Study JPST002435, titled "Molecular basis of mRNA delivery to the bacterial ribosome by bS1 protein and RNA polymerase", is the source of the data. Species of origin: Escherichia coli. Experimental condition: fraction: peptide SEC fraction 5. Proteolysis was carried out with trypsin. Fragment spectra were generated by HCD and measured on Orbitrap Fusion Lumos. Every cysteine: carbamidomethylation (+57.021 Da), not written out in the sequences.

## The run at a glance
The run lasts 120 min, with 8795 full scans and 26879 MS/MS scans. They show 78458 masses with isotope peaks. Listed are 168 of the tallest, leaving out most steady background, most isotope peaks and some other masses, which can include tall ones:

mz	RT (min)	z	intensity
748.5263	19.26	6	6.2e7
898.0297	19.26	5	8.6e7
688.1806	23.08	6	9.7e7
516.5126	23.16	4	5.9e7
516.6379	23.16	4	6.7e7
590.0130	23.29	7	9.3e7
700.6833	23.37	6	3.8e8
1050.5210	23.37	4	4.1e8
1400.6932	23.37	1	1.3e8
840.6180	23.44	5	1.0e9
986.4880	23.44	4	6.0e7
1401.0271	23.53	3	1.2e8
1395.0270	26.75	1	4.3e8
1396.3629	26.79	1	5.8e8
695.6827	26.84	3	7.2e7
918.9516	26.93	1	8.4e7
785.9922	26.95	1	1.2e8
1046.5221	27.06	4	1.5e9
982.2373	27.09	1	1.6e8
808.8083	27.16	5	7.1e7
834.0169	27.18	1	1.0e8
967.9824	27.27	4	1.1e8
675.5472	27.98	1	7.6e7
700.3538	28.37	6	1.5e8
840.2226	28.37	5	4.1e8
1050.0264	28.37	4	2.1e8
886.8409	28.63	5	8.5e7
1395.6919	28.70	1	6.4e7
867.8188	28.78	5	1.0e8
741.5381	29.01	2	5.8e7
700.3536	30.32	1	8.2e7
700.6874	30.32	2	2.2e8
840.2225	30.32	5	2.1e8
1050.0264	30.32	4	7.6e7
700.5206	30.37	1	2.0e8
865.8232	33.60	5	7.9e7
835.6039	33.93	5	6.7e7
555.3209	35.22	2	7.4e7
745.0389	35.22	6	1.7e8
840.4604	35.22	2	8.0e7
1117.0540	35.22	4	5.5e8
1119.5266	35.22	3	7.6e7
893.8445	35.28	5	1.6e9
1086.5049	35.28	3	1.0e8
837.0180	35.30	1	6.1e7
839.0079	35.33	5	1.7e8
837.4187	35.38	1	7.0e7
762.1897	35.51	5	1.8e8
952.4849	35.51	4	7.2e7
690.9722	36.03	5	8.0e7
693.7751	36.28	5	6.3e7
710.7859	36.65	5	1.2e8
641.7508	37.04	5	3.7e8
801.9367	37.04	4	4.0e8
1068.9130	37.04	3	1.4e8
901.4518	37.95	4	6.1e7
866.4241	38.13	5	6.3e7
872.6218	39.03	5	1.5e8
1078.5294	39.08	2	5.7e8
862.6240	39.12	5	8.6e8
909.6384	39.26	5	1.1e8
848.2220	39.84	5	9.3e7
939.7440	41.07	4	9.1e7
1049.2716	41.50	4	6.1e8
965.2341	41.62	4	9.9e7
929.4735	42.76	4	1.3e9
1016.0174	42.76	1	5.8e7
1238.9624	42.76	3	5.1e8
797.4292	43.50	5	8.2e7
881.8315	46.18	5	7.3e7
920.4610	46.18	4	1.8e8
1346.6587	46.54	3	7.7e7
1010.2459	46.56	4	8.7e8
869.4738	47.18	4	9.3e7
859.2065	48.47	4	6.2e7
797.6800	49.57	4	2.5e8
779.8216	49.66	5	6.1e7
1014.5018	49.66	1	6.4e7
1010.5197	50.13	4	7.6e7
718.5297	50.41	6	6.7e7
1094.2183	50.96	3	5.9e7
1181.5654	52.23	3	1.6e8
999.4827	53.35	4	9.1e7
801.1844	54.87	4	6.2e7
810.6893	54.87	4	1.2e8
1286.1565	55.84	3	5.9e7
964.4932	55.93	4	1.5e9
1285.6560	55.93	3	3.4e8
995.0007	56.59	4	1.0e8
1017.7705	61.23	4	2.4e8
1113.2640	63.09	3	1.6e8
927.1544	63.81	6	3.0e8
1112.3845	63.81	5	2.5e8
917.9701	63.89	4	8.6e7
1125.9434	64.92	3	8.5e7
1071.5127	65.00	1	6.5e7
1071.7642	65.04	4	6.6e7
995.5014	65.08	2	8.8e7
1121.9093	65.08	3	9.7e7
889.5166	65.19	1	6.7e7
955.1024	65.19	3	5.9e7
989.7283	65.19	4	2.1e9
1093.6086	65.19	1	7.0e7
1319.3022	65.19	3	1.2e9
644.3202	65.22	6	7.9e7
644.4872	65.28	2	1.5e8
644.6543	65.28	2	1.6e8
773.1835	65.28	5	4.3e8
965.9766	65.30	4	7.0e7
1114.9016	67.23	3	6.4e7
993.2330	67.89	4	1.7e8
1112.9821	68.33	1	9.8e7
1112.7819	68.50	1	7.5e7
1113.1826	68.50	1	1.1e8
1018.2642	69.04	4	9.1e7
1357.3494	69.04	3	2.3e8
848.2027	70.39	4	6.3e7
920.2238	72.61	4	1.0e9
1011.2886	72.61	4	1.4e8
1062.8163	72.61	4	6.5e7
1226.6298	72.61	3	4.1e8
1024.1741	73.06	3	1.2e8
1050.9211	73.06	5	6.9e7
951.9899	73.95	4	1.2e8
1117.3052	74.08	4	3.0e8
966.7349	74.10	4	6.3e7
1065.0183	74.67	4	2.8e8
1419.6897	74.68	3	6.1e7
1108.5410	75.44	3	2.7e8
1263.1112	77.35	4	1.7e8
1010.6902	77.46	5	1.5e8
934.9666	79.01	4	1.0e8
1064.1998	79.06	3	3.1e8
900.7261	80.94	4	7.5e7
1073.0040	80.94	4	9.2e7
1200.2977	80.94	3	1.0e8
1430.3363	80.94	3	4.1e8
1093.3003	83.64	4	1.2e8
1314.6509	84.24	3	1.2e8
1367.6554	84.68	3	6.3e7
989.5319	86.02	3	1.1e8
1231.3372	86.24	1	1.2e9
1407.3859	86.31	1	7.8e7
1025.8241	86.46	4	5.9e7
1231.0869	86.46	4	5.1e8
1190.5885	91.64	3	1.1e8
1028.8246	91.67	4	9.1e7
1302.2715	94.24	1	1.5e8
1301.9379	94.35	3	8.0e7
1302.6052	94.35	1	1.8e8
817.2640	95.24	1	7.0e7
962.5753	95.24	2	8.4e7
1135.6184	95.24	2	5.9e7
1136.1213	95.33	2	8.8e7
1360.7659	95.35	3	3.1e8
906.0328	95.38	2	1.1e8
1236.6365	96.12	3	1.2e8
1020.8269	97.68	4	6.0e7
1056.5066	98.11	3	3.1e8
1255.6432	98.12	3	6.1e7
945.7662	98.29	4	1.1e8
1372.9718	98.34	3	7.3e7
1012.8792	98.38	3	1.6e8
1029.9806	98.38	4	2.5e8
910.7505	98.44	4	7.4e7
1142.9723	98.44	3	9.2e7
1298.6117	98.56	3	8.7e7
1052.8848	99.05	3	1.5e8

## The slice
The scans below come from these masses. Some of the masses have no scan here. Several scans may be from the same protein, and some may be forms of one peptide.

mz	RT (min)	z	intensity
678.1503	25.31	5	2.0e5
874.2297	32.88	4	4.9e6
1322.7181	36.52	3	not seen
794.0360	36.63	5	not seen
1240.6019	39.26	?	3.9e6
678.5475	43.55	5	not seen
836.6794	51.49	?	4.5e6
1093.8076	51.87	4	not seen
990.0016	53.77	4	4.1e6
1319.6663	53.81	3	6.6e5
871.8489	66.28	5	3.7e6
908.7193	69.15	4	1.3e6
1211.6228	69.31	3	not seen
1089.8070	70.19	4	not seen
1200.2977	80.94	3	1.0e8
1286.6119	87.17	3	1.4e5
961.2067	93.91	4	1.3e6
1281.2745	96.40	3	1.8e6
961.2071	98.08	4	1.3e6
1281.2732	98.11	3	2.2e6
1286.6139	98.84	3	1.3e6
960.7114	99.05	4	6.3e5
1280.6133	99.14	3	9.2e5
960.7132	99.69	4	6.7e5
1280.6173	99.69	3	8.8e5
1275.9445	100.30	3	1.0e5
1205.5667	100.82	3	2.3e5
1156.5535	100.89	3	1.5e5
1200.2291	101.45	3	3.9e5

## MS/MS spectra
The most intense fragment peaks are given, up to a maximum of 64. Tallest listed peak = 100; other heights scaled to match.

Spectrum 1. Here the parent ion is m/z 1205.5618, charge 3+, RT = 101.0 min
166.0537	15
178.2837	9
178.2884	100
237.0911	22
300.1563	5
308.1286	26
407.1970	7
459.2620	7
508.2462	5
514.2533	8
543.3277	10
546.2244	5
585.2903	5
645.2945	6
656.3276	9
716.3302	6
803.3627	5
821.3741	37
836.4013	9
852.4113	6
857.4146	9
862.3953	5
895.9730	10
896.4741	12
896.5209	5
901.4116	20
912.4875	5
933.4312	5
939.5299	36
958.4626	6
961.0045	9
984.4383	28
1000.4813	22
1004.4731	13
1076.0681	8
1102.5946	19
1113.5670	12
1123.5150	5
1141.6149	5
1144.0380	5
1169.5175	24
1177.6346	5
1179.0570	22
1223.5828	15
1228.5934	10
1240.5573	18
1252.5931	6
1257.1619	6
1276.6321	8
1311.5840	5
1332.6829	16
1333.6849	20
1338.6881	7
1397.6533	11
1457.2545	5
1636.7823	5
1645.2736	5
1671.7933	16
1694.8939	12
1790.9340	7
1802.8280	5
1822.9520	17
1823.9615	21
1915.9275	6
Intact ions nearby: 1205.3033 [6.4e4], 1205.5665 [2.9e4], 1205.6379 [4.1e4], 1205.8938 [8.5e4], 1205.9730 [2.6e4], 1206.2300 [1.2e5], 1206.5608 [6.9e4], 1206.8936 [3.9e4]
Candidates:
1) AEVMDVANAVLDGTDAVMLSAETAAGQYPSETVAAM(ox) (very strong)
Ion assignments: 166.0537 -> y1; 237.0911 -> y2; 308.1286 -> y3; 407.1970 -> y4; 508.2462 -> y5; 821.3741 -> y8; 984.4383 -> y9; 1169.5175 -> y11; 1240.5573 -> y12; 1311.5840 -> y13; 300.1563 -> b3; 546.2244 -> b5; 645.2945 -> b6; 716.3302 -> b7; 901.4116 -> b9; 1000.4813 -> b10; 1113.5670 -> b11; 1228.5934 -> b12; 1671.7933 -> b17; 1802.8280 -> b18; 1915.9275 -> b19; 803.3627 -> y8-H2O; 514.2533 -> int(PSETV); 585.2903 -> int(PSETVA)

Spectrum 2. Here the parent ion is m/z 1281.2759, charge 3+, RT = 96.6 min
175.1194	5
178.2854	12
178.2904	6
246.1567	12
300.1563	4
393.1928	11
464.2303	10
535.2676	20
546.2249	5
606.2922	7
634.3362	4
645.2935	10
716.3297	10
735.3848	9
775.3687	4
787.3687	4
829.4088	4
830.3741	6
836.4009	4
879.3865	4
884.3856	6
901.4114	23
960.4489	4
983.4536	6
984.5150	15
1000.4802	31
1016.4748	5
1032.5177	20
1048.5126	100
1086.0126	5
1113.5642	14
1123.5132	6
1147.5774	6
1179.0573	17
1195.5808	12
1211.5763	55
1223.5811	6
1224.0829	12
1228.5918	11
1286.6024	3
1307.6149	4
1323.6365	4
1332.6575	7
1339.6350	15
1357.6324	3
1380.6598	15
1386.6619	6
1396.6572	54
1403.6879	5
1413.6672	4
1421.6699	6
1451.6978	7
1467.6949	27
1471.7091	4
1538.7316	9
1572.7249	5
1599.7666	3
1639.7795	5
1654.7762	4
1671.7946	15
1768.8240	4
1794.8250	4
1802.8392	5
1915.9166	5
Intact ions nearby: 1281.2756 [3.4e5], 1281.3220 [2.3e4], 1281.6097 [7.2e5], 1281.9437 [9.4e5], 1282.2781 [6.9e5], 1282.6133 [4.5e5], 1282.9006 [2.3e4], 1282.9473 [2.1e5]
Compared with scan 1, this peptide measures about 227.14 Da heavier. The peaks in common include scan 1's b7, b9, b10, b11, b12, b17, b18 and b19. Shifted by that mass: that scan's y1 to 393.1928 (y3 here), y2 to 464.2303 (y4 here), y3 to 535.2676 (y5 here), y4 to 634.3362 (y6 here), y5 to 735.3848 (y7 here).
Candidates:
1) AEVMDVANAVLDGTDAVMLSAETAAGQYPSETVAAM(ox)AR (very strong)
Ion assignments: 175.1194 -> y1; 246.1567 -> y2; 393.1928 -> y3; 464.2303 -> y4; 535.2676 -> y5; 634.3362 -> y6; 735.3848 -> y7; 1048.5126 -> y10; 1211.5763 -> y11; 606.2922 -> y11++; 1339.6350 -> y12; 1396.6572 -> y13; 1467.6949 -> y14; 1538.7316 -> y15; 1639.7795 -> y16; 1768.8240 -> y17; 1086.0126 -> y21++; 1307.6149 -> y26++; 1421.6699 -> y28++; 300.1563 -> b3; 546.2249 -> b5; 645.2935 -> b6; 716.3297 -> b7; 830.3741 -> b8; 901.4114 -> b9; 1000.4802 -> b10; 1113.5642 -> b11; 1228.5918 -> b12; 1386.6619 -> b14; 1572.7249 -> b16; 1671.7946 -> b17; 1802.8392 -> b18; 1915.9166 -> b19; 984.5150 -> y10-CH4SO; 1147.5774 -> y11-CH4SO; 1332.6575 -> y13-CH4SO; 1403.6879 -> y14-CH4SO; 884.3856 -> b9-NH3; 983.4536 -> b10-NH3; 1654.7762 -> b17-NH3

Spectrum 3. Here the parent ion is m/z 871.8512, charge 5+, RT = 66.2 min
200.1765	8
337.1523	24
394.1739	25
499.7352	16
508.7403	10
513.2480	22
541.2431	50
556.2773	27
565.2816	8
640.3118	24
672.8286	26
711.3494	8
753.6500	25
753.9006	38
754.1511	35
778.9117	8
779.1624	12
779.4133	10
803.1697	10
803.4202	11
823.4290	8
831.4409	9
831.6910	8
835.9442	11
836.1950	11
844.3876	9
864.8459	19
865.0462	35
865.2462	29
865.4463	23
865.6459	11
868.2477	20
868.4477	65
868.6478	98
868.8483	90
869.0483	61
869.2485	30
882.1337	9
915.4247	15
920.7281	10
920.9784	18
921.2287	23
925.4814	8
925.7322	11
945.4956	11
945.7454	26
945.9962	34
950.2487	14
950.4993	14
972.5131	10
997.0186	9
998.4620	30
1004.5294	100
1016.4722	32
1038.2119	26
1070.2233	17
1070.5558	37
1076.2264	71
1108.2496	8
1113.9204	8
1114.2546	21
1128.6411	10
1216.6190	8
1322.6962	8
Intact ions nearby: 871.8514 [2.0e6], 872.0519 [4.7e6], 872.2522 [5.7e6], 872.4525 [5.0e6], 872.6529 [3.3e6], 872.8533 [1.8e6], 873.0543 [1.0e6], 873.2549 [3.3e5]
Candidates:
1) EPQGFVADATINTPNGVLVASGKHEDMYTAINELINKLER (weak)
Ion assignments: 1128.6411 -> y9; 1216.6190 -> y21++; 1322.6962 -> y23++; 882.1337 -> y23+++; 1004.5294 -> y27+++; 1038.2119 -> y28+++; 1076.2264 -> y29+++; 1113.9204 -> y30+++; 844.3876 -> b8; 915.4247 -> b9; 1016.4722 -> b10; 337.1523 -> b3-H2O; 394.1739 -> b4-H2O; 541.2431 -> b5-H2O; 640.3118 -> b6-H2O; 711.3494 -> b7-H2O; 998.4620 -> b10-H2O; 868.2477 -> precursor-H2O^5; 868.4477 -> precursor-NH3^5; 868.6478 -> precursor-NH3^5 isotope; 868.8483 -> precursor-NH3^5 2nd isotope; 869.0483 -> precursor-NH3^5 3rd isotope; 1114.2546 -> y30+++ isotope

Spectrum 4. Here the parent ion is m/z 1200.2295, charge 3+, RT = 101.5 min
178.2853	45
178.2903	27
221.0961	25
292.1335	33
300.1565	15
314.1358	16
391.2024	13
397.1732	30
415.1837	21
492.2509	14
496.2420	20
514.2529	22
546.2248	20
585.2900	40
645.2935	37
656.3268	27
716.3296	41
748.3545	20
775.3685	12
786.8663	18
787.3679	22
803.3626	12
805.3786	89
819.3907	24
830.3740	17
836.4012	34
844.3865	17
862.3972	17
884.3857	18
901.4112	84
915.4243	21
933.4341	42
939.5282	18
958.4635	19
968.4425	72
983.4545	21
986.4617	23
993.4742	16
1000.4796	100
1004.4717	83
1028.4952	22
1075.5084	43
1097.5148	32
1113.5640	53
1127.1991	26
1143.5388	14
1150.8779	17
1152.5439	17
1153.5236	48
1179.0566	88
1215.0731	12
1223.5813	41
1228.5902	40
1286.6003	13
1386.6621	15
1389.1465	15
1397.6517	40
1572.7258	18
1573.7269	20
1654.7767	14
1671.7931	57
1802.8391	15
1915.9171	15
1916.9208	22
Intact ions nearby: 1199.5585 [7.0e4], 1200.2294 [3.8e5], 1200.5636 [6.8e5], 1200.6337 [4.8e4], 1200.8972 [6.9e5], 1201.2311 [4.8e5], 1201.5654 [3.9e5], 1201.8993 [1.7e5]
Compared with scan 1, this peptide measures about 16.00 Da lighter. Recurring here: scan 1's b7, b9, b10, b11, b12, b17, b18 and b19. Moved by the same mass: scan 1's y2 to 221.0961, y3 to 292.1335, y4 to 391.2024, y5 to 492.2509, y8 to 805.3786.
Candidates:
1) AEVMDVANAVLDGTDAVMLSAETAAGQYPSETVAAM (very strong)
Ion assignments: 221.0961 -> y2; 292.1335 -> y3; 391.2024 -> y4; 492.2509 -> y5; 805.3786 -> y8; 968.4425 -> y9; 1153.5236 -> y11; 300.1565 -> b3; 546.2248 -> b5; 645.2935 -> b6; 716.3296 -> b7; 830.3740 -> b8; 901.4112 -> b9; 1000.4796 -> b10; 1113.5640 -> b11; 1228.5902 -> b12; 1386.6621 -> b14; 1572.7258 -> b16; 1671.7931 -> b17; 1802.8391 -> b18; 1915.9171 -> b19; 787.3679 -> y8-H2O; 884.3857 -> b9-NH3; 983.4545 -> b10-NH3; 1654.7767 -> b17-NH3; 314.1358 -> int(PSE); 415.1837 -> int(PSET); 514.2529 -> int(PSETV); 585.2900 -> int(PSETVA); 1573.7269 -> b16 isotope; 1916.9208 -> b19 isotope

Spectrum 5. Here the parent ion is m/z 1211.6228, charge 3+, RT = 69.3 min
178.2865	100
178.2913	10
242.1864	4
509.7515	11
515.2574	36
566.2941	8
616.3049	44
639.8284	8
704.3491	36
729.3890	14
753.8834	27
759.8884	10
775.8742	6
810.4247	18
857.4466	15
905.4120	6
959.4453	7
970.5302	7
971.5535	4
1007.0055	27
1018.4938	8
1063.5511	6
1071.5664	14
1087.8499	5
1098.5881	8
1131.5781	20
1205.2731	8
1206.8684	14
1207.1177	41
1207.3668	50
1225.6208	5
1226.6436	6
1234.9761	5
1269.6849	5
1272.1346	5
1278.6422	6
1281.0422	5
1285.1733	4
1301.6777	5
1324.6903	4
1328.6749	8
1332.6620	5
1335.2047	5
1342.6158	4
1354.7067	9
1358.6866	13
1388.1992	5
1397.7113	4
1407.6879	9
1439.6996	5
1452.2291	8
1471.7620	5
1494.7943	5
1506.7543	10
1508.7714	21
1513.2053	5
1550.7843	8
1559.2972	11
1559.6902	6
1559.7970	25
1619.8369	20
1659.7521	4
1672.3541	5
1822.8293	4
Candidates:
1) HVDTHSEVLIFEVIPADDFLQQQLQITPQDR as its M+1 isotope (very strong)
Ion assignments: 515.2574 -> y4; 616.3049 -> y5; 729.3890 -> y6; 857.4466 -> y7; 970.5302 -> y8; 1098.5881 -> y9; 1226.6436 -> y10; 1354.7067 -> y11; 1007.0055 -> y17++; 1063.5511 -> y18++; 905.4120 -> b8; 1018.4938 -> b9; 509.7515 -> b9++; 1131.5781 -> b10; 566.2941 -> b10++; 1278.6422 -> b11; 639.8284 -> b11++; 1407.6879 -> b12; 704.3491 -> b12++; 1506.7543 -> b13; 753.8834 -> b13++; 1619.8369 -> b14; 810.4247 -> b14++; 1388.1992 -> b24++; 1452.2291 -> b25++; 1508.7714 -> b26++; 1559.2972 -> b27++; 1550.7843 -> b27-NH3++; 1205.2731 -> precursor-H2O+++; 1559.7970 -> b27++ isotope

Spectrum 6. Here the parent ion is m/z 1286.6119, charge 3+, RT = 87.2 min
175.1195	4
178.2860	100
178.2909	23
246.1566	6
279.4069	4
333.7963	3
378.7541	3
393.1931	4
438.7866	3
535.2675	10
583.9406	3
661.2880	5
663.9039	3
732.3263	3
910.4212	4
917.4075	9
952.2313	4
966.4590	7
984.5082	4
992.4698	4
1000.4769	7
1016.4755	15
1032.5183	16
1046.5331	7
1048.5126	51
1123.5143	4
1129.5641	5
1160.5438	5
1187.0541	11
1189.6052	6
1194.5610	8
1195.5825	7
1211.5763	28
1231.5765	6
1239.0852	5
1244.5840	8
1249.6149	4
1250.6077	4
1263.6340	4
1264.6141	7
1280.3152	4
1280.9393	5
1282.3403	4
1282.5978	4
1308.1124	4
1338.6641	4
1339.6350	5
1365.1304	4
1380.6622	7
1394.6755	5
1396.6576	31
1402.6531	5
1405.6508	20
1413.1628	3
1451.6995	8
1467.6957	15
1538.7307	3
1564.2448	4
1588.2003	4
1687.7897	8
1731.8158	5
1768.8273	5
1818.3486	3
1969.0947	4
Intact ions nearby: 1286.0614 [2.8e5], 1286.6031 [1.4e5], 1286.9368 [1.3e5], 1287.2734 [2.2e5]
Relative to scan 2, this peptide measures about 16.01 Da heavier. Shared peaks include scan 2's y5, y10, y11, y12, y13, y14, y15 and y17. Shifted by that mass: that scan's b6 to 661.2880, b7 to 732.3263, b9 to 917.4075, b10 to 1016.4755, b11 to 1129.5641.
Candidates:
1) AEVM(ox)DVANAVLDGTDAVMLSAETAAGQYPSETVAAM(ox)AR (very strong)
Ion assignments: 175.1195 -> y1; 246.1566 -> y2; 393.1931 -> y3; 535.2675 -> y5; 1048.5126 -> y10; 1211.5763 -> y11; 1339.6350 -> y12; 1396.6576 -> y13; 1467.6957 -> y14; 1538.7307 -> y15; 1768.8273 -> y17; 1365.1304 -> y27++; 661.2880 -> b6; 732.3263 -> b7; 917.4075 -> b9; 1016.4755 -> b10; 1129.5641 -> b11; 1244.5840 -> b12; 1402.6531 -> b14; 1687.7897 -> b17; 984.5082 -> y10-CH4SO; 1413.1628 -> y28-NH3++; 1338.6641 -> b14-CH4SO; 1280.9393 -> precursor-NH3+++

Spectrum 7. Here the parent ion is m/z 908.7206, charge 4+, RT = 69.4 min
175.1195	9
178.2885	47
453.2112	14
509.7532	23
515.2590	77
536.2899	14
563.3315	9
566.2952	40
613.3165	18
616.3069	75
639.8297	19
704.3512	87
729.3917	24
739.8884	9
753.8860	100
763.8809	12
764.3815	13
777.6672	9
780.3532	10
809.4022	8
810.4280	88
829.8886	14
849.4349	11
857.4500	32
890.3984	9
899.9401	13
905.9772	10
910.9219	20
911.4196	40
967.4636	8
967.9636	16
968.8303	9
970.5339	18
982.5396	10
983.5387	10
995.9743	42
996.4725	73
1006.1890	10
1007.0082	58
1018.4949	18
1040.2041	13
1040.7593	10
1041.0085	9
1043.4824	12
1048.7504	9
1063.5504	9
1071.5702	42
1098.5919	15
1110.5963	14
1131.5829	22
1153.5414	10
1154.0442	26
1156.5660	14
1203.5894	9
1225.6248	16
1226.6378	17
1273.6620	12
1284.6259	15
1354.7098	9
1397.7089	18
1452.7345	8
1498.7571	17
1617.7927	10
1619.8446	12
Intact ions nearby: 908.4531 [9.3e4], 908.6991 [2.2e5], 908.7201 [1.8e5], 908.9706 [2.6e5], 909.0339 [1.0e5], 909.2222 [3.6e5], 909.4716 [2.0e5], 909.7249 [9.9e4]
Candidates:
1) HVDTHSEVLIFEVIPADDFLQQQLQITPQDR (very strong)
Ion assignments: 175.1195 -> y1; 515.2590 -> y4; 616.3069 -> y5; 729.3917 -> y6; 857.4500 -> y7; 970.5339 -> y8; 1098.5919 -> y9; 1354.7098 -> y11; 1007.0082 -> y17++; 1063.5504 -> y18++; 453.2112 -> b4; 1018.4949 -> b9; 509.7532 -> b9++; 1131.5829 -> b10; 566.2952 -> b10++; 639.8297 -> b11++; 704.3512 -> b12++; 753.8860 -> b13++; 1619.8446 -> b14; 810.4280 -> b14++; 1006.1890 -> b26+++

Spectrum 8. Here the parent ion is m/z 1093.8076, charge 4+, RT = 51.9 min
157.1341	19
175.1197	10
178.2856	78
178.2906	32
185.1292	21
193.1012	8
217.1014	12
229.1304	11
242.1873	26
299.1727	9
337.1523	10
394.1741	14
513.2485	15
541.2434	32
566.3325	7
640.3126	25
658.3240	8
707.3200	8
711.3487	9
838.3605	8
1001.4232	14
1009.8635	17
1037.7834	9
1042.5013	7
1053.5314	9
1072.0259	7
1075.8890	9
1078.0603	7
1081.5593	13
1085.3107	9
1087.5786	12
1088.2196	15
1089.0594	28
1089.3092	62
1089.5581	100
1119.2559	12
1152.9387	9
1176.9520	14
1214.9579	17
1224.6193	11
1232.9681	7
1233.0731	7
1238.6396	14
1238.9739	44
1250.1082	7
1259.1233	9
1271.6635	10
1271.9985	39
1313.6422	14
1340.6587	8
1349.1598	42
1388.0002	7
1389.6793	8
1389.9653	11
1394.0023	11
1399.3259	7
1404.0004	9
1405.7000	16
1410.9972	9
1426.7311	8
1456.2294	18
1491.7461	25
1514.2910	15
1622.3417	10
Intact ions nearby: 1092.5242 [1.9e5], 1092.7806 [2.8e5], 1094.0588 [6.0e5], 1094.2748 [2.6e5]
Candidates:
1) EPQGFVADATINTPNGVLVASGKHEDM(ox)YTAINELINKLER as its M+1 isotope (weak)
2) EPQGFVADATIN(deam)TPNGVLVASGKHEDM(ox)YTAINELINKLER (very weak)
Either deamidation, or the instrument picked a heavier isotope.
Ion assignments for the first candidate: 175.1197 -> y1; 1224.6193 -> y21++; 1514.2910 -> y27++; 1009.8635 -> y27+++; 1081.5593 -> y29+++; 1119.2559 -> y30+++; 1152.9387 -> y31+++; 1214.9579 -> y33+++; 1238.6396 -> y34+++; 1271.6635 -> y35+++; 658.3240 -> b6; 337.1523 -> b3-H2O; 394.1741 -> b4-H2O; 541.2434 -> b5-H2O; 640.3126 -> b6-H2O; 711.3487 -> b7-H2O; 1089.0594 -> precursor-H2O++++; 1089.3092 -> precursor-NH3++++; 299.1727 -> int(AIN); 1089.5581 -> precursor-NH3++++ isotope; 1238.9739 -> y34+++ isotope; 1271.9985 -> y35+++ isotope

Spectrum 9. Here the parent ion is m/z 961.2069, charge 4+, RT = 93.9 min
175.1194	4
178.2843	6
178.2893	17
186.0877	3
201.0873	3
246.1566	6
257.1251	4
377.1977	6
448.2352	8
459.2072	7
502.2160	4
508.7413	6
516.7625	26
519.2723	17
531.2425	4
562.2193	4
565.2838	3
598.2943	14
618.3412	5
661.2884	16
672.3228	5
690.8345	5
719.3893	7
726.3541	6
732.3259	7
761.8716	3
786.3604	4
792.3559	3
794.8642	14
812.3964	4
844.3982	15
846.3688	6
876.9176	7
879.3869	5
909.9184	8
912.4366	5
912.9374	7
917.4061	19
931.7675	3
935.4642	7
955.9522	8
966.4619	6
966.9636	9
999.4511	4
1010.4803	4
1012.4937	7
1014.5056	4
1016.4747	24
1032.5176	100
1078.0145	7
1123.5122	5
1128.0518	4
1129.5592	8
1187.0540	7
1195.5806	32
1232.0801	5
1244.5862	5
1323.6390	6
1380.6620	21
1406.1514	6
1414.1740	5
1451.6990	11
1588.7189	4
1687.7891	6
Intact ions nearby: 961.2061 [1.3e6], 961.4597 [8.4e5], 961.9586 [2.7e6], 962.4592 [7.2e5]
Compared with scan 6, the neutral mass is about 16.02 Da lighter. Recurring here: that scan's b7, b9, b10, b11, b12, b17, y1 and y2. Moved by the same mass: scan 6's y10 to 1032.5176, y11 to 1195.5806, y12 to 1323.6390, y13 to 1380.6620, y14 to 1451.6990.
Candidates:
1) AEVM(ox)DVANAVLDGTDAVMLSAETAAGQYPSETVAAMAR (very strong)
Ion assignments: 175.1194 -> y1; 246.1566 -> y2; 377.1977 -> y3; 448.2352 -> y4; 519.2723 -> y5; 618.3412 -> y6; 719.3893 -> y7; 935.4642 -> y9; 1032.5176 -> y10; 516.7625 -> y10++; 1195.5806 -> y11; 598.2943 -> y11++; 1323.6390 -> y12; 1380.6620 -> y13; 690.8345 -> y13++; 1451.6990 -> y14; 726.3541 -> y14++; 761.8716 -> y15++; 812.3964 -> y16++; 876.9176 -> y17++; 912.4366 -> y18++; 955.9522 -> y19++; 1012.4937 -> y20++; 1078.0145 -> y21++; 201.0873 -> b2; 562.2193 -> b5; 661.2884 -> b6; 732.3259 -> b7; 846.3688 -> b8; 917.4061 -> b9; 1016.4747 -> b10; 1129.5592 -> b11; 1244.5862 -> b12; 1588.7189 -> b16; 1687.7891 -> b17; 1014.5056 -> y10-H2O; 999.4511 -> b10-NH3; 186.0877 -> int(AN); 257.1251 -> int(ANA); 912.9374 -> y18++ isotope

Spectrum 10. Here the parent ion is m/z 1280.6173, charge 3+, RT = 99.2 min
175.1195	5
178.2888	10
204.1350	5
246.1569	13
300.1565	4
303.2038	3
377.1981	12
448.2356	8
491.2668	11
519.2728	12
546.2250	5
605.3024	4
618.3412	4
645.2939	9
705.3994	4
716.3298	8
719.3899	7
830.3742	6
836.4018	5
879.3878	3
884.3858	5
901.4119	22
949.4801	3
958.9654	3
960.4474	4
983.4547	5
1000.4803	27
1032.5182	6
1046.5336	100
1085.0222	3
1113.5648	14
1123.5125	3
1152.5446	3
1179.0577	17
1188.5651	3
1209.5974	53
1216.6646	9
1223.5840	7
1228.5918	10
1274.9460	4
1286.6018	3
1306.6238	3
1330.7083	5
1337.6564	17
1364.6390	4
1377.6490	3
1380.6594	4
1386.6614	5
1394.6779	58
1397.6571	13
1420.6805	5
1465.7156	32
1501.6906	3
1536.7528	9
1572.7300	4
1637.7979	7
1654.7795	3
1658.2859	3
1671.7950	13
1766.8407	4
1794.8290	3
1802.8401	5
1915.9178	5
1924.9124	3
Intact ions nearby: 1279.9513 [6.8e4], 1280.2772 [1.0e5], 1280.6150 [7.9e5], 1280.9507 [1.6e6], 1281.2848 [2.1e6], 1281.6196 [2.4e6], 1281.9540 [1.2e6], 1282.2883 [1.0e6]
Relative to scan 9, this peptide measures about 1.97 Da lighter. The peaks in common include that scan's y1, y2, y3, y4, y5, y6 and y7.
Candidates:
1) AEVMDVANAVLDGTDAVMLSAETAAGQYPSE(me)TVAAMAR (strong)
Ion assignments: 175.1195 -> y1; 246.1569 -> y2; 377.1981 -> y3; 448.2356 -> y4; 519.2728 -> y5; 618.3412 -> y6; 719.3899 -> y7; 949.4801 -> y9; 1046.5336 -> y10; 1209.5974 -> y11; 605.3024 -> y11++; 1337.6564 -> y12; 1394.6779 -> y13; 1465.7156 -> y14; 1536.7528 -> y15; 1637.7979 -> y16; 1766.8407 -> y17; 1924.9124 -> y19; 1085.0222 -> y21++; 1306.6238 -> y26++; 1420.6805 -> y28++; 300.1565 -> b3; 546.2250 -> b5; 645.2939 -> b6; 716.3298 -> b7; 830.3742 -> b8; 901.4119 -> b9; 1000.4803 -> b10; 1113.5648 -> b11; 1228.5918 -> b12; 1386.6614 -> b14; 1501.6906 -> b15; 1572.7300 -> b16; 1671.7950 -> b17; 1802.8401 -> b18; 1915.9178 -> b19; 1377.6490 -> y13-NH3; 884.3858 -> b9-NH3; 983.4547 -> b10-NH3; 1654.7795 -> b17-NH3; 1274.9460 -> precursor-NH3+++

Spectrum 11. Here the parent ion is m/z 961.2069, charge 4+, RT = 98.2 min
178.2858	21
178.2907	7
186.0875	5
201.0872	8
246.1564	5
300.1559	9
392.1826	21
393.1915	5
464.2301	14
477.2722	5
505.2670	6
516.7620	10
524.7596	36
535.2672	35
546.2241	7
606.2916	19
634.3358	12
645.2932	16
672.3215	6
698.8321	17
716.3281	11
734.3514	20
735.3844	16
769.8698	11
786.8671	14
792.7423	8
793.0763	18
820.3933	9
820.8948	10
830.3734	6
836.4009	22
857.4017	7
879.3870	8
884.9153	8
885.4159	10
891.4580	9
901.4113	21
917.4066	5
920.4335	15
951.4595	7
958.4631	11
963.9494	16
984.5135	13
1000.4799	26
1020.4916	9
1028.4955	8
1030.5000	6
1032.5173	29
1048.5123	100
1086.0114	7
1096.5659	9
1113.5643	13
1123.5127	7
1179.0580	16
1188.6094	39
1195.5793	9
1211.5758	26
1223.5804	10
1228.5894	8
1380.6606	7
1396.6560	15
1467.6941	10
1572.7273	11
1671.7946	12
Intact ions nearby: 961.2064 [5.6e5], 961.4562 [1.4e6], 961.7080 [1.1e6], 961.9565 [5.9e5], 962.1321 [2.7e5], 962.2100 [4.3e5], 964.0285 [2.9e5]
The same neutral mass as scan 2, at another charge, but 2 min later. The peaks in common include that scan's y6, y7, y10, y11, y11++, y13, y14 and y21++.
Candidates:
1) AEVMDVANAVLDGTDAVMLSAETAAGQYPSETVAAM(ox)AR (very strong)
Ion assignments: 246.1564 -> y2; 393.1915 -> y3; 464.2301 -> y4; 535.2672 -> y5; 634.3358 -> y6; 735.3844 -> y7; 951.4595 -> y9; 1048.5123 -> y10; 524.7596 -> y10++; 1211.5758 -> y11; 606.2916 -> y11++; 1396.6560 -> y13; 698.8321 -> y13++; 1467.6941 -> y14; 734.3514 -> y14++; 769.8698 -> y15++; 820.3933 -> y16++; 884.9153 -> y17++; 920.4335 -> y18++; 963.9494 -> y19++; 1020.4916 -> y20++; 1086.0114 -> y21++; 201.0872 -> b2; 300.1559 -> b3; 546.2241 -> b5; 645.2932 -> b6; 716.3281 -> b7; 830.3734 -> b8; 901.4113 -> b9; 1000.4799 -> b10; 1113.5643 -> b11; 1228.5894 -> b12; 1572.7273 -> b16; 1671.7946 -> b17; 984.5135 -> y10-CH4SO; 1030.5000 -> y10-H2O; 186.0875 -> int(AN); 820.8948 -> y16++ isotope; 885.4159 -> y17++ isotope

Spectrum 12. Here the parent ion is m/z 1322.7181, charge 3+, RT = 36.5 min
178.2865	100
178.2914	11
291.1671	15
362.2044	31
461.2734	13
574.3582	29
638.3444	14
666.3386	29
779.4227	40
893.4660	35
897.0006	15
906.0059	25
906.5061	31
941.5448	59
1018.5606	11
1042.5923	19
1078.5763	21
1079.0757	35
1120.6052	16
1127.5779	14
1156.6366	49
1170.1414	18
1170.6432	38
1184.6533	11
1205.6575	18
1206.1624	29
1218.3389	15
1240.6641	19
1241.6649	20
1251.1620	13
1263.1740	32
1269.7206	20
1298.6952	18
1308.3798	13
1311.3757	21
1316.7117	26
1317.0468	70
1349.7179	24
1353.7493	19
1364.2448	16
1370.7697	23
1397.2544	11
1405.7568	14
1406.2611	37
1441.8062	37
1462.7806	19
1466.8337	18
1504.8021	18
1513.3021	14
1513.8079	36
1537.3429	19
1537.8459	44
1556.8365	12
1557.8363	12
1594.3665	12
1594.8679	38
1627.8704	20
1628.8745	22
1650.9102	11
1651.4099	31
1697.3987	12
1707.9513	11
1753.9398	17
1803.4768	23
Candidates:
1) WQTHLINPHIILSKEPQGFVADATINTPNGVLVASGK (very strong)
Ion assignments: 291.1671 -> y3; 362.2044 -> y4; 461.2734 -> y5; 574.3582 -> y6; 941.5448 -> y10; 1042.5923 -> y11; 1156.6366 -> y12; 1269.7206 -> y13; 1370.7697 -> y14; 1441.8062 -> y15; 1556.8365 -> y16; 1627.8704 -> y17; 1078.5763 -> y22++; 1537.3429 -> y30++; 1594.3665 -> y31++; 1650.9102 -> y32++; 666.3386 -> b5; 779.4227 -> b6; 893.4660 -> b7; 1127.5779 -> b9; 1240.6641 -> b10; 1353.7493 -> b11; 1466.8337 -> b12; 906.0059 -> b15++; 1018.5606 -> b17++; 1120.6052 -> b19++; 1170.1414 -> b20++; 1205.6575 -> b21++; 1263.1740 -> b22++; 1298.6952 -> b23++; 1405.7568 -> b25++; 1462.7806 -> b26++; 1513.3021 -> b27++; 1241.6649 -> y25-H2O++; 897.0006 -> b15-H2O++; 1397.2544 -> b25-NH3++; 1504.8021 -> b27-NH3++; 638.3444 -> a5; 1316.7117 -> precursor-H2O+++; 1317.0468 -> precursor-NH3+++; 906.5061 -> b15++ isotope; 1079.0757 -> y22++ isotope; 1170.6432 -> b20++ isotope; 1206.1624 -> b21++ isotope; 1406.2611 -> b25++ isotope; 1513.8079 -> b27++ isotope; 1537.8459 -> y30++ isotope; 1557.8363 -> y16 isotope; 1594.8679 -> y31++ isotope; 1628.8745 -> y17 isotope; 1651.4099 -> y32++ isotope

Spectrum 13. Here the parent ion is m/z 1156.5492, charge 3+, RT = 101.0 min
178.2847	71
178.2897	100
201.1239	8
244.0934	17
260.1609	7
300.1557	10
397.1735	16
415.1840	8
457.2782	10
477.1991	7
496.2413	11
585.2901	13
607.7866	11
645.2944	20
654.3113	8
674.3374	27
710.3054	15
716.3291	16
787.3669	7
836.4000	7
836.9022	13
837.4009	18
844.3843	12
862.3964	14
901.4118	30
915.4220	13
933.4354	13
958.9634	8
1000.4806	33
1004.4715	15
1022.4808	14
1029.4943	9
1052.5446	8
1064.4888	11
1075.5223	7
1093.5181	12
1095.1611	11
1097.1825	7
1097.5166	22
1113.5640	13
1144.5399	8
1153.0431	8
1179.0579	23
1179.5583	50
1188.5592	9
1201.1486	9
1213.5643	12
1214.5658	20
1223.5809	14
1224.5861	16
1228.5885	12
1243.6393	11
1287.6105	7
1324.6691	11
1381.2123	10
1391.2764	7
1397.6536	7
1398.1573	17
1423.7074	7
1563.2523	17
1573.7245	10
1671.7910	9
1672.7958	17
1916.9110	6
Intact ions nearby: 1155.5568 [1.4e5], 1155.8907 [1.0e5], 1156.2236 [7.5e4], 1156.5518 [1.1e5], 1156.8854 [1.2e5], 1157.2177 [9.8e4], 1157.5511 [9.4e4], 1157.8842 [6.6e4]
Relative to scan 4, this peptide measures about 131.04 Da lighter. Recurring here: scan 4's b3, b6, b7, b9, b10, b11, b12 and b17. Moved by the same mass: scan 4's y4 to 260.1609 (y3 here), y8 to 674.3374 (y7 here), y9 to 837.4009 (y8 here), y11 to 1022.4808 (y10 here).
Candidates:
1) AEVMDVANAVLDGTDAVMLSAETAAGQYPSETVAA (strong)
Ion assignments: 260.1609 -> y3; 674.3374 -> y7; 837.4009 -> y8; 1022.4808 -> y10; 1093.5181 -> y11; 300.1557 -> b3; 645.2944 -> b6; 716.3291 -> b7; 901.4118 -> b9; 1000.4806 -> b10; 1113.5640 -> b11; 1228.5885 -> b12; 1671.7910 -> b17; 1004.4715 -> y10-H2O; 415.1840 -> int(PSET); 477.1991 -> int(YPSE); 585.2901 -> int(PSETVA)

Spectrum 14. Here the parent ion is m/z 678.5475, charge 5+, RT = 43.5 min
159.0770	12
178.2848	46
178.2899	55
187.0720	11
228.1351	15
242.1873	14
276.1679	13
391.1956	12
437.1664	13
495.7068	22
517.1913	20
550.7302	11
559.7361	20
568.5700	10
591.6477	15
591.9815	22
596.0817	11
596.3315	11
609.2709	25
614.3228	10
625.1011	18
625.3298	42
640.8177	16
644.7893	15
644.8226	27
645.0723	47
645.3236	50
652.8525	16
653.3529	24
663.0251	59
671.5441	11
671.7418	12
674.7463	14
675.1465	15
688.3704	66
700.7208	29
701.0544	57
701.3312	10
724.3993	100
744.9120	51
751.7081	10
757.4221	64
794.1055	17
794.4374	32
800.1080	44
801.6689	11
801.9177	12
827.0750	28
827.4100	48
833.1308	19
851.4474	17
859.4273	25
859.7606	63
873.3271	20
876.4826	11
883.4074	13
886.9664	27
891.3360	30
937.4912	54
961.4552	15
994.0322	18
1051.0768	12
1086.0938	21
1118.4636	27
Candidates:
1) DANDTGSTEVQVALLTAQINH(ox)LQGHFAEHKK (very weak)
2) DANDTGSTEVQVALLTAQINHLQGH(ox)FAEHKK (very weak)
3) DANDTGSTEVQVALLTAQINHLQGHFAEH(ox)KK (very weak)
Same sequence; the site is what is uncertain.
Ion assignments for the first candidate: 591.9815 -> y15+++; 1051.0768 -> y18++; 701.0544 -> y18+++; 876.4826 -> y23+++; 187.0720 -> b2; 517.1913 -> b5; 891.3360 -> b9; 1118.4636 -> b11; 873.3271 -> b9-H2O; 159.0770 -> a2; 675.1465 -> precursor-NH3^5

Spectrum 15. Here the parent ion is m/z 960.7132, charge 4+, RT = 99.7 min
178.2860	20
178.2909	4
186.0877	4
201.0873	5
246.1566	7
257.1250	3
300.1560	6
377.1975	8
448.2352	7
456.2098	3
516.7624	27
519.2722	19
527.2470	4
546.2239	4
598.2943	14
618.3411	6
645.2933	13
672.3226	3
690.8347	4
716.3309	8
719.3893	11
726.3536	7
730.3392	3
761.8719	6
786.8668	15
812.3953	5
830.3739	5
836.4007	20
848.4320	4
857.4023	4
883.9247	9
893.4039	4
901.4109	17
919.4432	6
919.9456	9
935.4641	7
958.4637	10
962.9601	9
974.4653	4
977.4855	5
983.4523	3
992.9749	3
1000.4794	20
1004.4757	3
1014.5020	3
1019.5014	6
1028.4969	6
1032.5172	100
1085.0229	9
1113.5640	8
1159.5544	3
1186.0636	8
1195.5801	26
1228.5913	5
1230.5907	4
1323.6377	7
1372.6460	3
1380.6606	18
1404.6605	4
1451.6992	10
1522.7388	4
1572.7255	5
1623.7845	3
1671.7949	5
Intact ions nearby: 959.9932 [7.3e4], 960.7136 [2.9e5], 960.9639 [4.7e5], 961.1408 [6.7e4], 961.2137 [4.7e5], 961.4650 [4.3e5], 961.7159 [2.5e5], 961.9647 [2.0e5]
Same neutral mass as scan 10, in a different charge state. A modification may sit on another residue here, which would move the fragments between the two sites. Shared peaks include that scan's b17, y2, y3, y4, y5, y6, y7 and y21++.
Candidates:
1) AEVMDVANAVLDGTDAVMLSAE(me)TAAGQYPSETVAAMAR (strong)
Ion assignments: 246.1566 -> y2; 377.1975 -> y3; 448.2352 -> y4; 519.2722 -> y5; 618.3411 -> y6; 719.3893 -> y7; 848.4320 -> y8; 935.4641 -> y9; 1032.5172 -> y10; 516.7624 -> y10++; 1195.5801 -> y11; 598.2943 -> y11++; 1323.6377 -> y12; 1380.6606 -> y13; 690.8347 -> y13++; 1451.6992 -> y14; 726.3536 -> y14++; 1522.7388 -> y15; 761.8719 -> y15++; 1623.7845 -> y16; 812.3953 -> y16++; 883.9247 -> y17++; 919.4432 -> y18++; 962.9601 -> y19++; 1019.5014 -> y20++; 1085.0229 -> y21++; 201.0873 -> b2; 300.1560 -> b3; 546.2239 -> b5; 645.2933 -> b6; 716.3309 -> b7; 830.3739 -> b8; 901.4109 -> b9; 1000.4794 -> b10; 1113.5640 -> b11; 1228.5913 -> b12; 1572.7255 -> b16; 1671.7949 -> b17; 1014.5020 -> y10-H2O; 983.4523 -> b10-NH3; 186.0877 -> int(AN); 257.1250 -> int(ANA); 919.9456 -> y18++ isotope

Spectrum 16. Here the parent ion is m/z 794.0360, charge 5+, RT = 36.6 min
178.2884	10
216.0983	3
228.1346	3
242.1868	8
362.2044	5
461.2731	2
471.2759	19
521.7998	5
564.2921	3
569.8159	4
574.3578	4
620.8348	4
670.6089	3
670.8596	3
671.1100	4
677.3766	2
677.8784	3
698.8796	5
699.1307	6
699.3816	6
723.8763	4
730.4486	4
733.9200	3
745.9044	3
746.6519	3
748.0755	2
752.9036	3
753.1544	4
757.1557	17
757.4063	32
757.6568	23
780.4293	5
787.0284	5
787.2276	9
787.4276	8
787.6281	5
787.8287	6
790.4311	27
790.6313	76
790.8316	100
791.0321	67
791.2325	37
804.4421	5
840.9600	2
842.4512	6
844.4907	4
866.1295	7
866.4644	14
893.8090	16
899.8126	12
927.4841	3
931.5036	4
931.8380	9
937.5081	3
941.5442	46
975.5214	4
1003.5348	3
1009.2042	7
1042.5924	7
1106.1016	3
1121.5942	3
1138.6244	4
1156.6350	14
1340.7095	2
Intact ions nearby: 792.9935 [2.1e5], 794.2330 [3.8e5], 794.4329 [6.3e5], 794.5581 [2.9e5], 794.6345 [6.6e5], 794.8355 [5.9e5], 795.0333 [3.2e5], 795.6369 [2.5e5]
Same neutral mass as scan 12, in a different charge state and at about the same time. Shared peaks include that scan's y4, y5, y6, y10, y11 and y12.
Candidates:
1) WQTHLINPHIILSKEPQGFVADATINTPNGVLVASGK (very strong)
Ion assignments: 362.2044 -> y4; 461.2731 -> y5; 574.3578 -> y6; 730.4486 -> y8; 844.4907 -> y9; 941.5442 -> y10; 471.2759 -> y10++; 1042.5924 -> y11; 521.7998 -> y11++; 1156.6350 -> y12; 937.5081 -> y19++; 1138.6244 -> y33+++; 564.2921 -> b9++; 620.8348 -> b10++; 677.3766 -> b11++; 733.9200 -> b12++; 780.4293 -> b20+++; 842.4512 -> b22+++; 866.1295 -> b23+++; 899.8126 -> b24+++; 975.5214 -> b26+++; 1009.2042 -> b27+++; 569.8159 -> y12-H2O++; 1340.7095 -> b24-NH3++; 790.4311 -> precursor-H2O^5; 790.6313 -> precursor-NH3^5; 216.0983 -> int(ASG); 677.8784 -> b11++ isotope; 790.8316 -> precursor-NH3^5 isotope; 791.0321 -> precursor-NH3^5 2nd isotope; 791.2325 -> precursor-NH3^5 3rd isotope; 866.4644 -> b23+++ isotope

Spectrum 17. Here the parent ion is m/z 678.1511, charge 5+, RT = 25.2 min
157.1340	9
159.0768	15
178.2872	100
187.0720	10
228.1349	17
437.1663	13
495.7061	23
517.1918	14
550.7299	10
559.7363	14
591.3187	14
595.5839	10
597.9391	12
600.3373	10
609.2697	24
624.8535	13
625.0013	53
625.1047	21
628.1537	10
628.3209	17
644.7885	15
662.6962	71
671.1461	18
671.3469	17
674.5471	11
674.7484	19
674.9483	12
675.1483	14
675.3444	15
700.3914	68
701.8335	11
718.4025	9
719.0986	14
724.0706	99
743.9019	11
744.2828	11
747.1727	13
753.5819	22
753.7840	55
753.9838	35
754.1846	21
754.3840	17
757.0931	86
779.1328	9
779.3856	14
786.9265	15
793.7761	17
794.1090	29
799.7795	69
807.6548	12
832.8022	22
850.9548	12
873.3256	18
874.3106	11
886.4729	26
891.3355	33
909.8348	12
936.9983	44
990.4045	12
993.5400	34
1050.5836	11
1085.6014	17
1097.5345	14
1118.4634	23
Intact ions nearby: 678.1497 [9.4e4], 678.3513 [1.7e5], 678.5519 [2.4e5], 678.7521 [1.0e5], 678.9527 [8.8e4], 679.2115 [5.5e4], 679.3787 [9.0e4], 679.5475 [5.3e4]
Candidates:
1) DANDTGSTEVQVALLTAQINHLQGHFAE(me)HKK (very weak)
2) DANDTGSTEVQVALLTAQINHLQGHFAEHK(me)K (very weak)
Same sequence; the site is what is uncertain.
Ion assignments for the first candidate: 786.9265 -> y13++; 850.9548 -> y14++; 886.4729 -> y15++; 591.3187 -> y15+++; 936.9983 -> y16++; 625.0013 -> y16+++; 993.5400 -> y17++; 662.6962 -> y17+++; 700.3914 -> y18+++; 1085.6014 -> y19++; 724.0706 -> y19+++; 757.0931 -> y20+++; 799.7795 -> y21+++; 832.8022 -> y22+++; 187.0720 -> b2; 517.1918 -> b5; 891.3355 -> b9; 990.4045 -> b10; 1118.4634 -> b11; 744.2828 -> b8-H2O; 873.3256 -> b9-H2O; 874.3106 -> b9-NH3; 159.0768 -> a2; 674.5471 -> precursor-H2O^5; 674.7484 -> precursor-NH3^5; 228.1349 -> int(VQ); 674.9483 -> precursor-NH3^5 isotope; 675.1483 -> precursor-NH3^5 2nd isotope; 675.3444 -> precursor-NH3^5 3rd isotope

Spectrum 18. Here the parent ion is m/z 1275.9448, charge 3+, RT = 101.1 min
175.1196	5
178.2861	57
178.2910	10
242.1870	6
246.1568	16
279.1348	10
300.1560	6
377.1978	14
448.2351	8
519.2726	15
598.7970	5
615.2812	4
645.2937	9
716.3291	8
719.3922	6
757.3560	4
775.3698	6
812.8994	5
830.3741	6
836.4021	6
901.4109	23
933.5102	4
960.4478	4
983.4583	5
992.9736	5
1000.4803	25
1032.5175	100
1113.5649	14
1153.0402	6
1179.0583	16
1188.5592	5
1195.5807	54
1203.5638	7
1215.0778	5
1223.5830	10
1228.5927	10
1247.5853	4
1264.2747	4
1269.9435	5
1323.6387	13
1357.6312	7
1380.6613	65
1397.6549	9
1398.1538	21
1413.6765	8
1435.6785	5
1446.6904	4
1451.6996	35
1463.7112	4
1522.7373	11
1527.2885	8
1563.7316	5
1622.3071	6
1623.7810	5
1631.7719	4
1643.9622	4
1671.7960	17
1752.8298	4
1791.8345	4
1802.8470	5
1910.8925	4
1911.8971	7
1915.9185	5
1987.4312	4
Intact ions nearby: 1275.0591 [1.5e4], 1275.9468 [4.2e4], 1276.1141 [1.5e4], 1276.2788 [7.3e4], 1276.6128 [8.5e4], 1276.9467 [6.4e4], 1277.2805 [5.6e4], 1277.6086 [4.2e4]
Relative to scan 15, this peptide measures about 14.01 Da lighter. Shared peaks include that scan's y7, y10, y11, y12, y13, y14, y15 and y16.
Candidates:
1) AEVMDVANAVLDGTDAVMLSAETAAGQYPSETVAAMAR (very strong)
Ion assignments: 175.1196 -> y1; 246.1568 -> y2; 377.1978 -> y3; 448.2351 -> y4; 519.2726 -> y5; 719.3922 -> y7; 1032.5175 -> y10; 1195.5807 -> y11; 1323.6387 -> y12; 1380.6613 -> y13; 1451.6996 -> y14; 1522.7373 -> y15; 1623.7810 -> y16; 1752.8298 -> y17; 1910.8925 -> y19; 1413.6765 -> y28++; 300.1560 -> b3; 645.2937 -> b6; 716.3291 -> b7; 830.3741 -> b8; 901.4109 -> b9; 1000.4803 -> b10; 1113.5649 -> b11; 1228.5927 -> b12; 1671.7960 -> b17; 1802.8470 -> b18; 1915.9185 -> b19; 983.4583 -> b10-NH3; 1269.9435 -> precursor-H2O+++; 1911.8971 -> y19 isotope

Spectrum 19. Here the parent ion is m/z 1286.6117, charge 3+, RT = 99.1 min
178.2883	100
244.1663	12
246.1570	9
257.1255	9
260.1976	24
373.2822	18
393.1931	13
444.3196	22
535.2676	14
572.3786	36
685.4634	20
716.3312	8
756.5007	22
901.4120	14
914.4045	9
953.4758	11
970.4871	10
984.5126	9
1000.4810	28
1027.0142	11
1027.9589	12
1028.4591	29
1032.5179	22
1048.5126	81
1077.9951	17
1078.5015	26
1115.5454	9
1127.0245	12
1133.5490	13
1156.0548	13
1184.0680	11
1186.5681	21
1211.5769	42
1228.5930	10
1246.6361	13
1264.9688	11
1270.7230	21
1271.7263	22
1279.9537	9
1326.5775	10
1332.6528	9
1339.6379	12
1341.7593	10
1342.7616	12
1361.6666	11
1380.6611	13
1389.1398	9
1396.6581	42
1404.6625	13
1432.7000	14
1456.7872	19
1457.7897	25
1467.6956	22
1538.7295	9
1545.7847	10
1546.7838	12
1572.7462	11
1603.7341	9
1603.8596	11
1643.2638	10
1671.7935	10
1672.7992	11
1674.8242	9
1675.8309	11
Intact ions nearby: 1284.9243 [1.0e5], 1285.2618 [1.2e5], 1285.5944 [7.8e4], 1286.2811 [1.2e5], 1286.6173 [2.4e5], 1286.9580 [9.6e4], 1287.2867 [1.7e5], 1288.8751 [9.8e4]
The same precursor as scan 6, but 12 min later. A modification may sit on another residue here, which would move the fragments between the two sites. The peaks in common include scan 6's y3, y5, y10, y11, y12, y13, y14 and y15.
Candidates:
1) AEVMDVANAVLDGTDAVM(ox)LSAETAAGQYPSETVAAM(ox)AR (strong)
Ion assignments: 246.1570 -> y2; 393.1931 -> y3; 535.2676 -> y5; 1048.5126 -> y10; 1211.5769 -> y11; 1339.6379 -> y12; 1396.6581 -> y13; 1467.6956 -> y14; 1538.7295 -> y15; 716.3312 -> b7; 901.4120 -> b9; 1000.4810 -> b10; 1228.5930 -> b12; 1671.7935 -> b17; 984.5126 -> y10-CH4SO; 1332.6528 -> y13-CH4SO; 257.1255 -> int(ANA); 1672.7992 -> b17 isotope

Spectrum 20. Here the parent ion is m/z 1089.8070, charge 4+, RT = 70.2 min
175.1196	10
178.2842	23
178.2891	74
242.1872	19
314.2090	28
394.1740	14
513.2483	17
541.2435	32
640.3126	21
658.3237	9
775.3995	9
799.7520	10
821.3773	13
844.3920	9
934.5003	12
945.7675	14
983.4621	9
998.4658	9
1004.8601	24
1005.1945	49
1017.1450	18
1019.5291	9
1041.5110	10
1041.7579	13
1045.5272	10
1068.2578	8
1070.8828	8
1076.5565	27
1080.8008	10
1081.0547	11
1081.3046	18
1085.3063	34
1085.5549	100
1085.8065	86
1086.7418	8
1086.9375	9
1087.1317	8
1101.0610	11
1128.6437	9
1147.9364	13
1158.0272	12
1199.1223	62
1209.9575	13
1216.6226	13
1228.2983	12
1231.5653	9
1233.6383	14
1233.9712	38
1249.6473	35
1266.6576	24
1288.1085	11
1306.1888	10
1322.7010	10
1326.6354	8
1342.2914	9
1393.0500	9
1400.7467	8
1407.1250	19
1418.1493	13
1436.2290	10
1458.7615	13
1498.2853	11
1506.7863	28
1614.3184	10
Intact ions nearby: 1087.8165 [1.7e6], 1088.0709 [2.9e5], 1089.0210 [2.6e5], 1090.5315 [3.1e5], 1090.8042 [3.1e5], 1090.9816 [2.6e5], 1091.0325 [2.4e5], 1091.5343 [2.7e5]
Candidates:
1) EPQGFVADATINTPN(deam)GVLVASGKHEDMYTAINELINKLER (strong)
Ion assignments: 175.1196 -> y1; 1128.6437 -> y9; 1216.6226 -> y21++; 1322.7010 -> y23++; 1400.7467 -> y25++; 1506.7863 -> y27++; 1004.8601 -> y27+++; 1614.3184 -> y29++; 1076.5565 -> y29+++; 1147.9364 -> y31+++; 1209.9575 -> y33+++; 1233.6383 -> y34+++; 1266.6576 -> y35+++; 658.3237 -> b6; 844.3920 -> b8; 1498.2853 -> y27-NH3++; 394.1740 -> b4-H2O; 541.2435 -> b5-H2O; 640.3126 -> b6-H2O; 998.4658 -> b10-H2O; 1326.6354 -> b13-H2O; 1085.3063 -> precursor-H2O++++; 1085.5549 -> precursor-NH3++++; 1005.1945 -> y27+++ isotope; 1085.8065 -> precursor-NH3++++ isotope; 1233.9712 -> y34+++ isotope

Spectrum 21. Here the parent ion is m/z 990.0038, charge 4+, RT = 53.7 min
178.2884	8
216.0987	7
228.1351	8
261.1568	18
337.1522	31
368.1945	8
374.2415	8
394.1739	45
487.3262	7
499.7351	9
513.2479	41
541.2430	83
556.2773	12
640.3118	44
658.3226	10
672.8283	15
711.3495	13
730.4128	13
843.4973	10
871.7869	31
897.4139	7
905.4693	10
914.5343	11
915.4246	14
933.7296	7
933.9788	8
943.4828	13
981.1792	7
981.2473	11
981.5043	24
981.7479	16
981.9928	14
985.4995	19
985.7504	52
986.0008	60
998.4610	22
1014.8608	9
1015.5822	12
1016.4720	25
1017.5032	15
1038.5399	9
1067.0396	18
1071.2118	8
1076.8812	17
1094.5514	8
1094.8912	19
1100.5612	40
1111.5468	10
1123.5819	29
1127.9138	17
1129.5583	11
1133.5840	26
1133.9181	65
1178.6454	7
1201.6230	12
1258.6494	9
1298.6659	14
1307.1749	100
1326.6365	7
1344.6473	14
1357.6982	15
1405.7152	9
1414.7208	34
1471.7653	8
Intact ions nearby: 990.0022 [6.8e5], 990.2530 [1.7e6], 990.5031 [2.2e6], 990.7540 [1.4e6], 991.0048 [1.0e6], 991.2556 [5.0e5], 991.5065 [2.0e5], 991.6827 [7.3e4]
Compared with scan 20, this peptide measures about 399.21 Da lighter. The peaks in common include that scan's b6. Shifted by that mass, divided by the ion's charge: scan 20's y27++ to 1307.1749 (y24++ here), y27+++ to 871.7869 (y24+++ here), y29++ to 1414.7208 (y26++ here), y29+++ to 943.4828 (y26+++ here), y31+++ to 1014.8608 (y28+++ here).
Candidates:
1) EPQGFVADATINTPNGVLVASGKHEDMYTAINELINK (very strong)
Ion assignments: 261.1568 -> y2; 374.2415 -> y3; 487.3262 -> y4; 730.4128 -> y6; 843.4973 -> y7; 914.5343 -> y8; 1015.5822 -> y9; 1178.6454 -> y10; 981.9928 -> y17++; 1017.5032 -> y18++; 1067.0396 -> y19++; 1123.5819 -> y20++; 1201.6230 -> y22++; 1258.6494 -> y23++; 1307.1749 -> y24++; 871.7869 -> y24+++; 1357.6982 -> y25++; 905.4693 -> y25+++; 1414.7208 -> y26++; 943.4828 -> y26+++; 981.1792 -> y27+++; 1014.8608 -> y28+++; 1038.5399 -> y29+++; 1076.8812 -> y30+++; 1100.5612 -> y31+++; 1133.5840 -> y32+++; 658.3226 -> b6; 915.4246 -> b9; 1016.4720 -> b10; 1129.5583 -> b11; 1344.6473 -> b13; 1298.6659 -> y24-NH3++; 1405.7152 -> y26-H2O++; 337.1522 -> b3-H2O; 394.1739 -> b4-H2O; 541.2430 -> b5-H2O; 640.3118 -> b6-H2O; 711.3495 -> b7-H2O; 897.4139 -> b9-H2O; 998.4610 -> b10-H2O; 1111.5468 -> b11-H2O; 1326.6365 -> b13-H2O; 985.4995 -> precursor-H2O++++; 985.7504 -> precursor-NH3++++; 216.0987 -> int(NT); 228.1351 -> int(IN); 368.1945 -> int(PNGV); 986.0008 -> precursor-NH3++++ isotope; 1133.9181 -> y32+++ isotope

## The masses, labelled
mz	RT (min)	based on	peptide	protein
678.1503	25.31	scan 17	DANDTGSTEVQVALLTAQINHLQGHFAE(me)HKK (only a guess)	rpsO, if the peptide is right
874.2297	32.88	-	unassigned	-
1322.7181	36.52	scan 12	WQTHLINPHIILSKEPQGFVADATINTPNGVLVASGK	yfiA
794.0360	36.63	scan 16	WQTHLINPHIILSKEPQGFVADATINTPNGVLVASGK	yfiA
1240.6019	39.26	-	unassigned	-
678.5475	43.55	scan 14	DANDTGSTEVQVALLTAQINH(ox)LQGHFAEHKK (only a guess)	rpsO, if the peptide is right
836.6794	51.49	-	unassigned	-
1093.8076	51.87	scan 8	EPQGFVADATINTPNGVLVASGKHEDM(ox)YTAINELINKLER as its M+1 isotope (only a guess)	yfiA, if the peptide is right
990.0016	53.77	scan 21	EPQGFVADATINTPNGVLVASGKHEDMYTAINELINK	yfiA
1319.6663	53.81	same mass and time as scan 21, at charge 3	EPQGFVADATINTPNGVLVASGKHEDMYTAINELINK	yfiA
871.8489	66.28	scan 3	EPQGFVADATINTPNGVLVASGKHEDMYTAINELINKLER (uncertain)	yfiA, if the peptide is right
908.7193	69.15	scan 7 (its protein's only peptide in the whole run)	HVDTHSEVLIFEVIPADDFLQQQLQITPQDR	mngR (rests on one peptide)
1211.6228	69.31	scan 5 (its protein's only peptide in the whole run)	HVDTHSEVLIFEVIPADDFLQQQLQITPQDR as its M+1 isotope	mngR (rests on one peptide)
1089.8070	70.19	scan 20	EPQGFVADATINTPN(deam)GVLVASGKHEDMYTAINELINKLER	yfiA
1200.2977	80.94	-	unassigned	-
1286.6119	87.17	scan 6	AEVM(ox)DVANAVLDGTDAVMLSAETAAGQYPSETVAAM(ox)AR	pykA
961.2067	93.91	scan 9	AEVM(ox)DVANAVLDGTDAVMLSAETAAGQYPSETVAAMAR	pykA
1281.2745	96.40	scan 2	AEVMDVANAVLDGTDAVMLSAETAAGQYPSETVAAM(ox)AR	pykA
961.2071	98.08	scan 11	AEVMDVANAVLDGTDAVMLSAETAAGQYPSETVAAM(ox)AR	pykA
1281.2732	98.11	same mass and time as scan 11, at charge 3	AEVMDVANAVLDGTDAVMLSAETAAGQYPSETVAAM(ox)AR	pykA
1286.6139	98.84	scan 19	AEVMDVANAVLDGTDAVM(ox)LSAETAAGQYPSETVAAM(ox)AR	pykA
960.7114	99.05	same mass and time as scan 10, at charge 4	AEVMDVANAVLDGTDAVMLSAETAAGQYPSE(me)TVAAMAR	pykA
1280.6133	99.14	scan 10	AEVMDVANAVLDGTDAVMLSAETAAGQYPSE(me)TVAAMAR	pykA
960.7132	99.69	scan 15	AEVMDVANAVLDGTDAVMLSAE(me)TAAGQYPSETVAAMAR	pykA
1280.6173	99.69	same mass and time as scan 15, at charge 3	AEVMDVANAVLDGTDAVMLSAE(me)TAAGQYPSETVAAMAR	pykA
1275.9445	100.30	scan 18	AEVMDVANAVLDGTDAVMLSAETAAGQYPSETVAAMAR	pykA
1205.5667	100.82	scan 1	AEVMDVANAVLDGTDAVMLSAETAAGQYPSETVAAM(ox)	pykA
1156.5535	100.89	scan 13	AEVMDVANAVLDGTDAVMLSAETAAGQYPSETVAA	pykA
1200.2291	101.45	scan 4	AEVMDVANAVLDGTDAVMLSAETAAGQYPSETVAAM	pykA

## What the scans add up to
- Scans 1, 2, 4, 6, 9, 10, 11, 13, 15, 18 and 19: 3 peptides of Pyruvate kinase II (pykA, P21599). These scans cover residues 299-336 of its 480 residues.
- Scans 12, 16, 20 and 21: 3 peptides of Ribosome-associated factor Y (yfiA, P0AD51). These scans cover residues 30-83 of its 113 residues. Scans 3 and 8 may belong here too.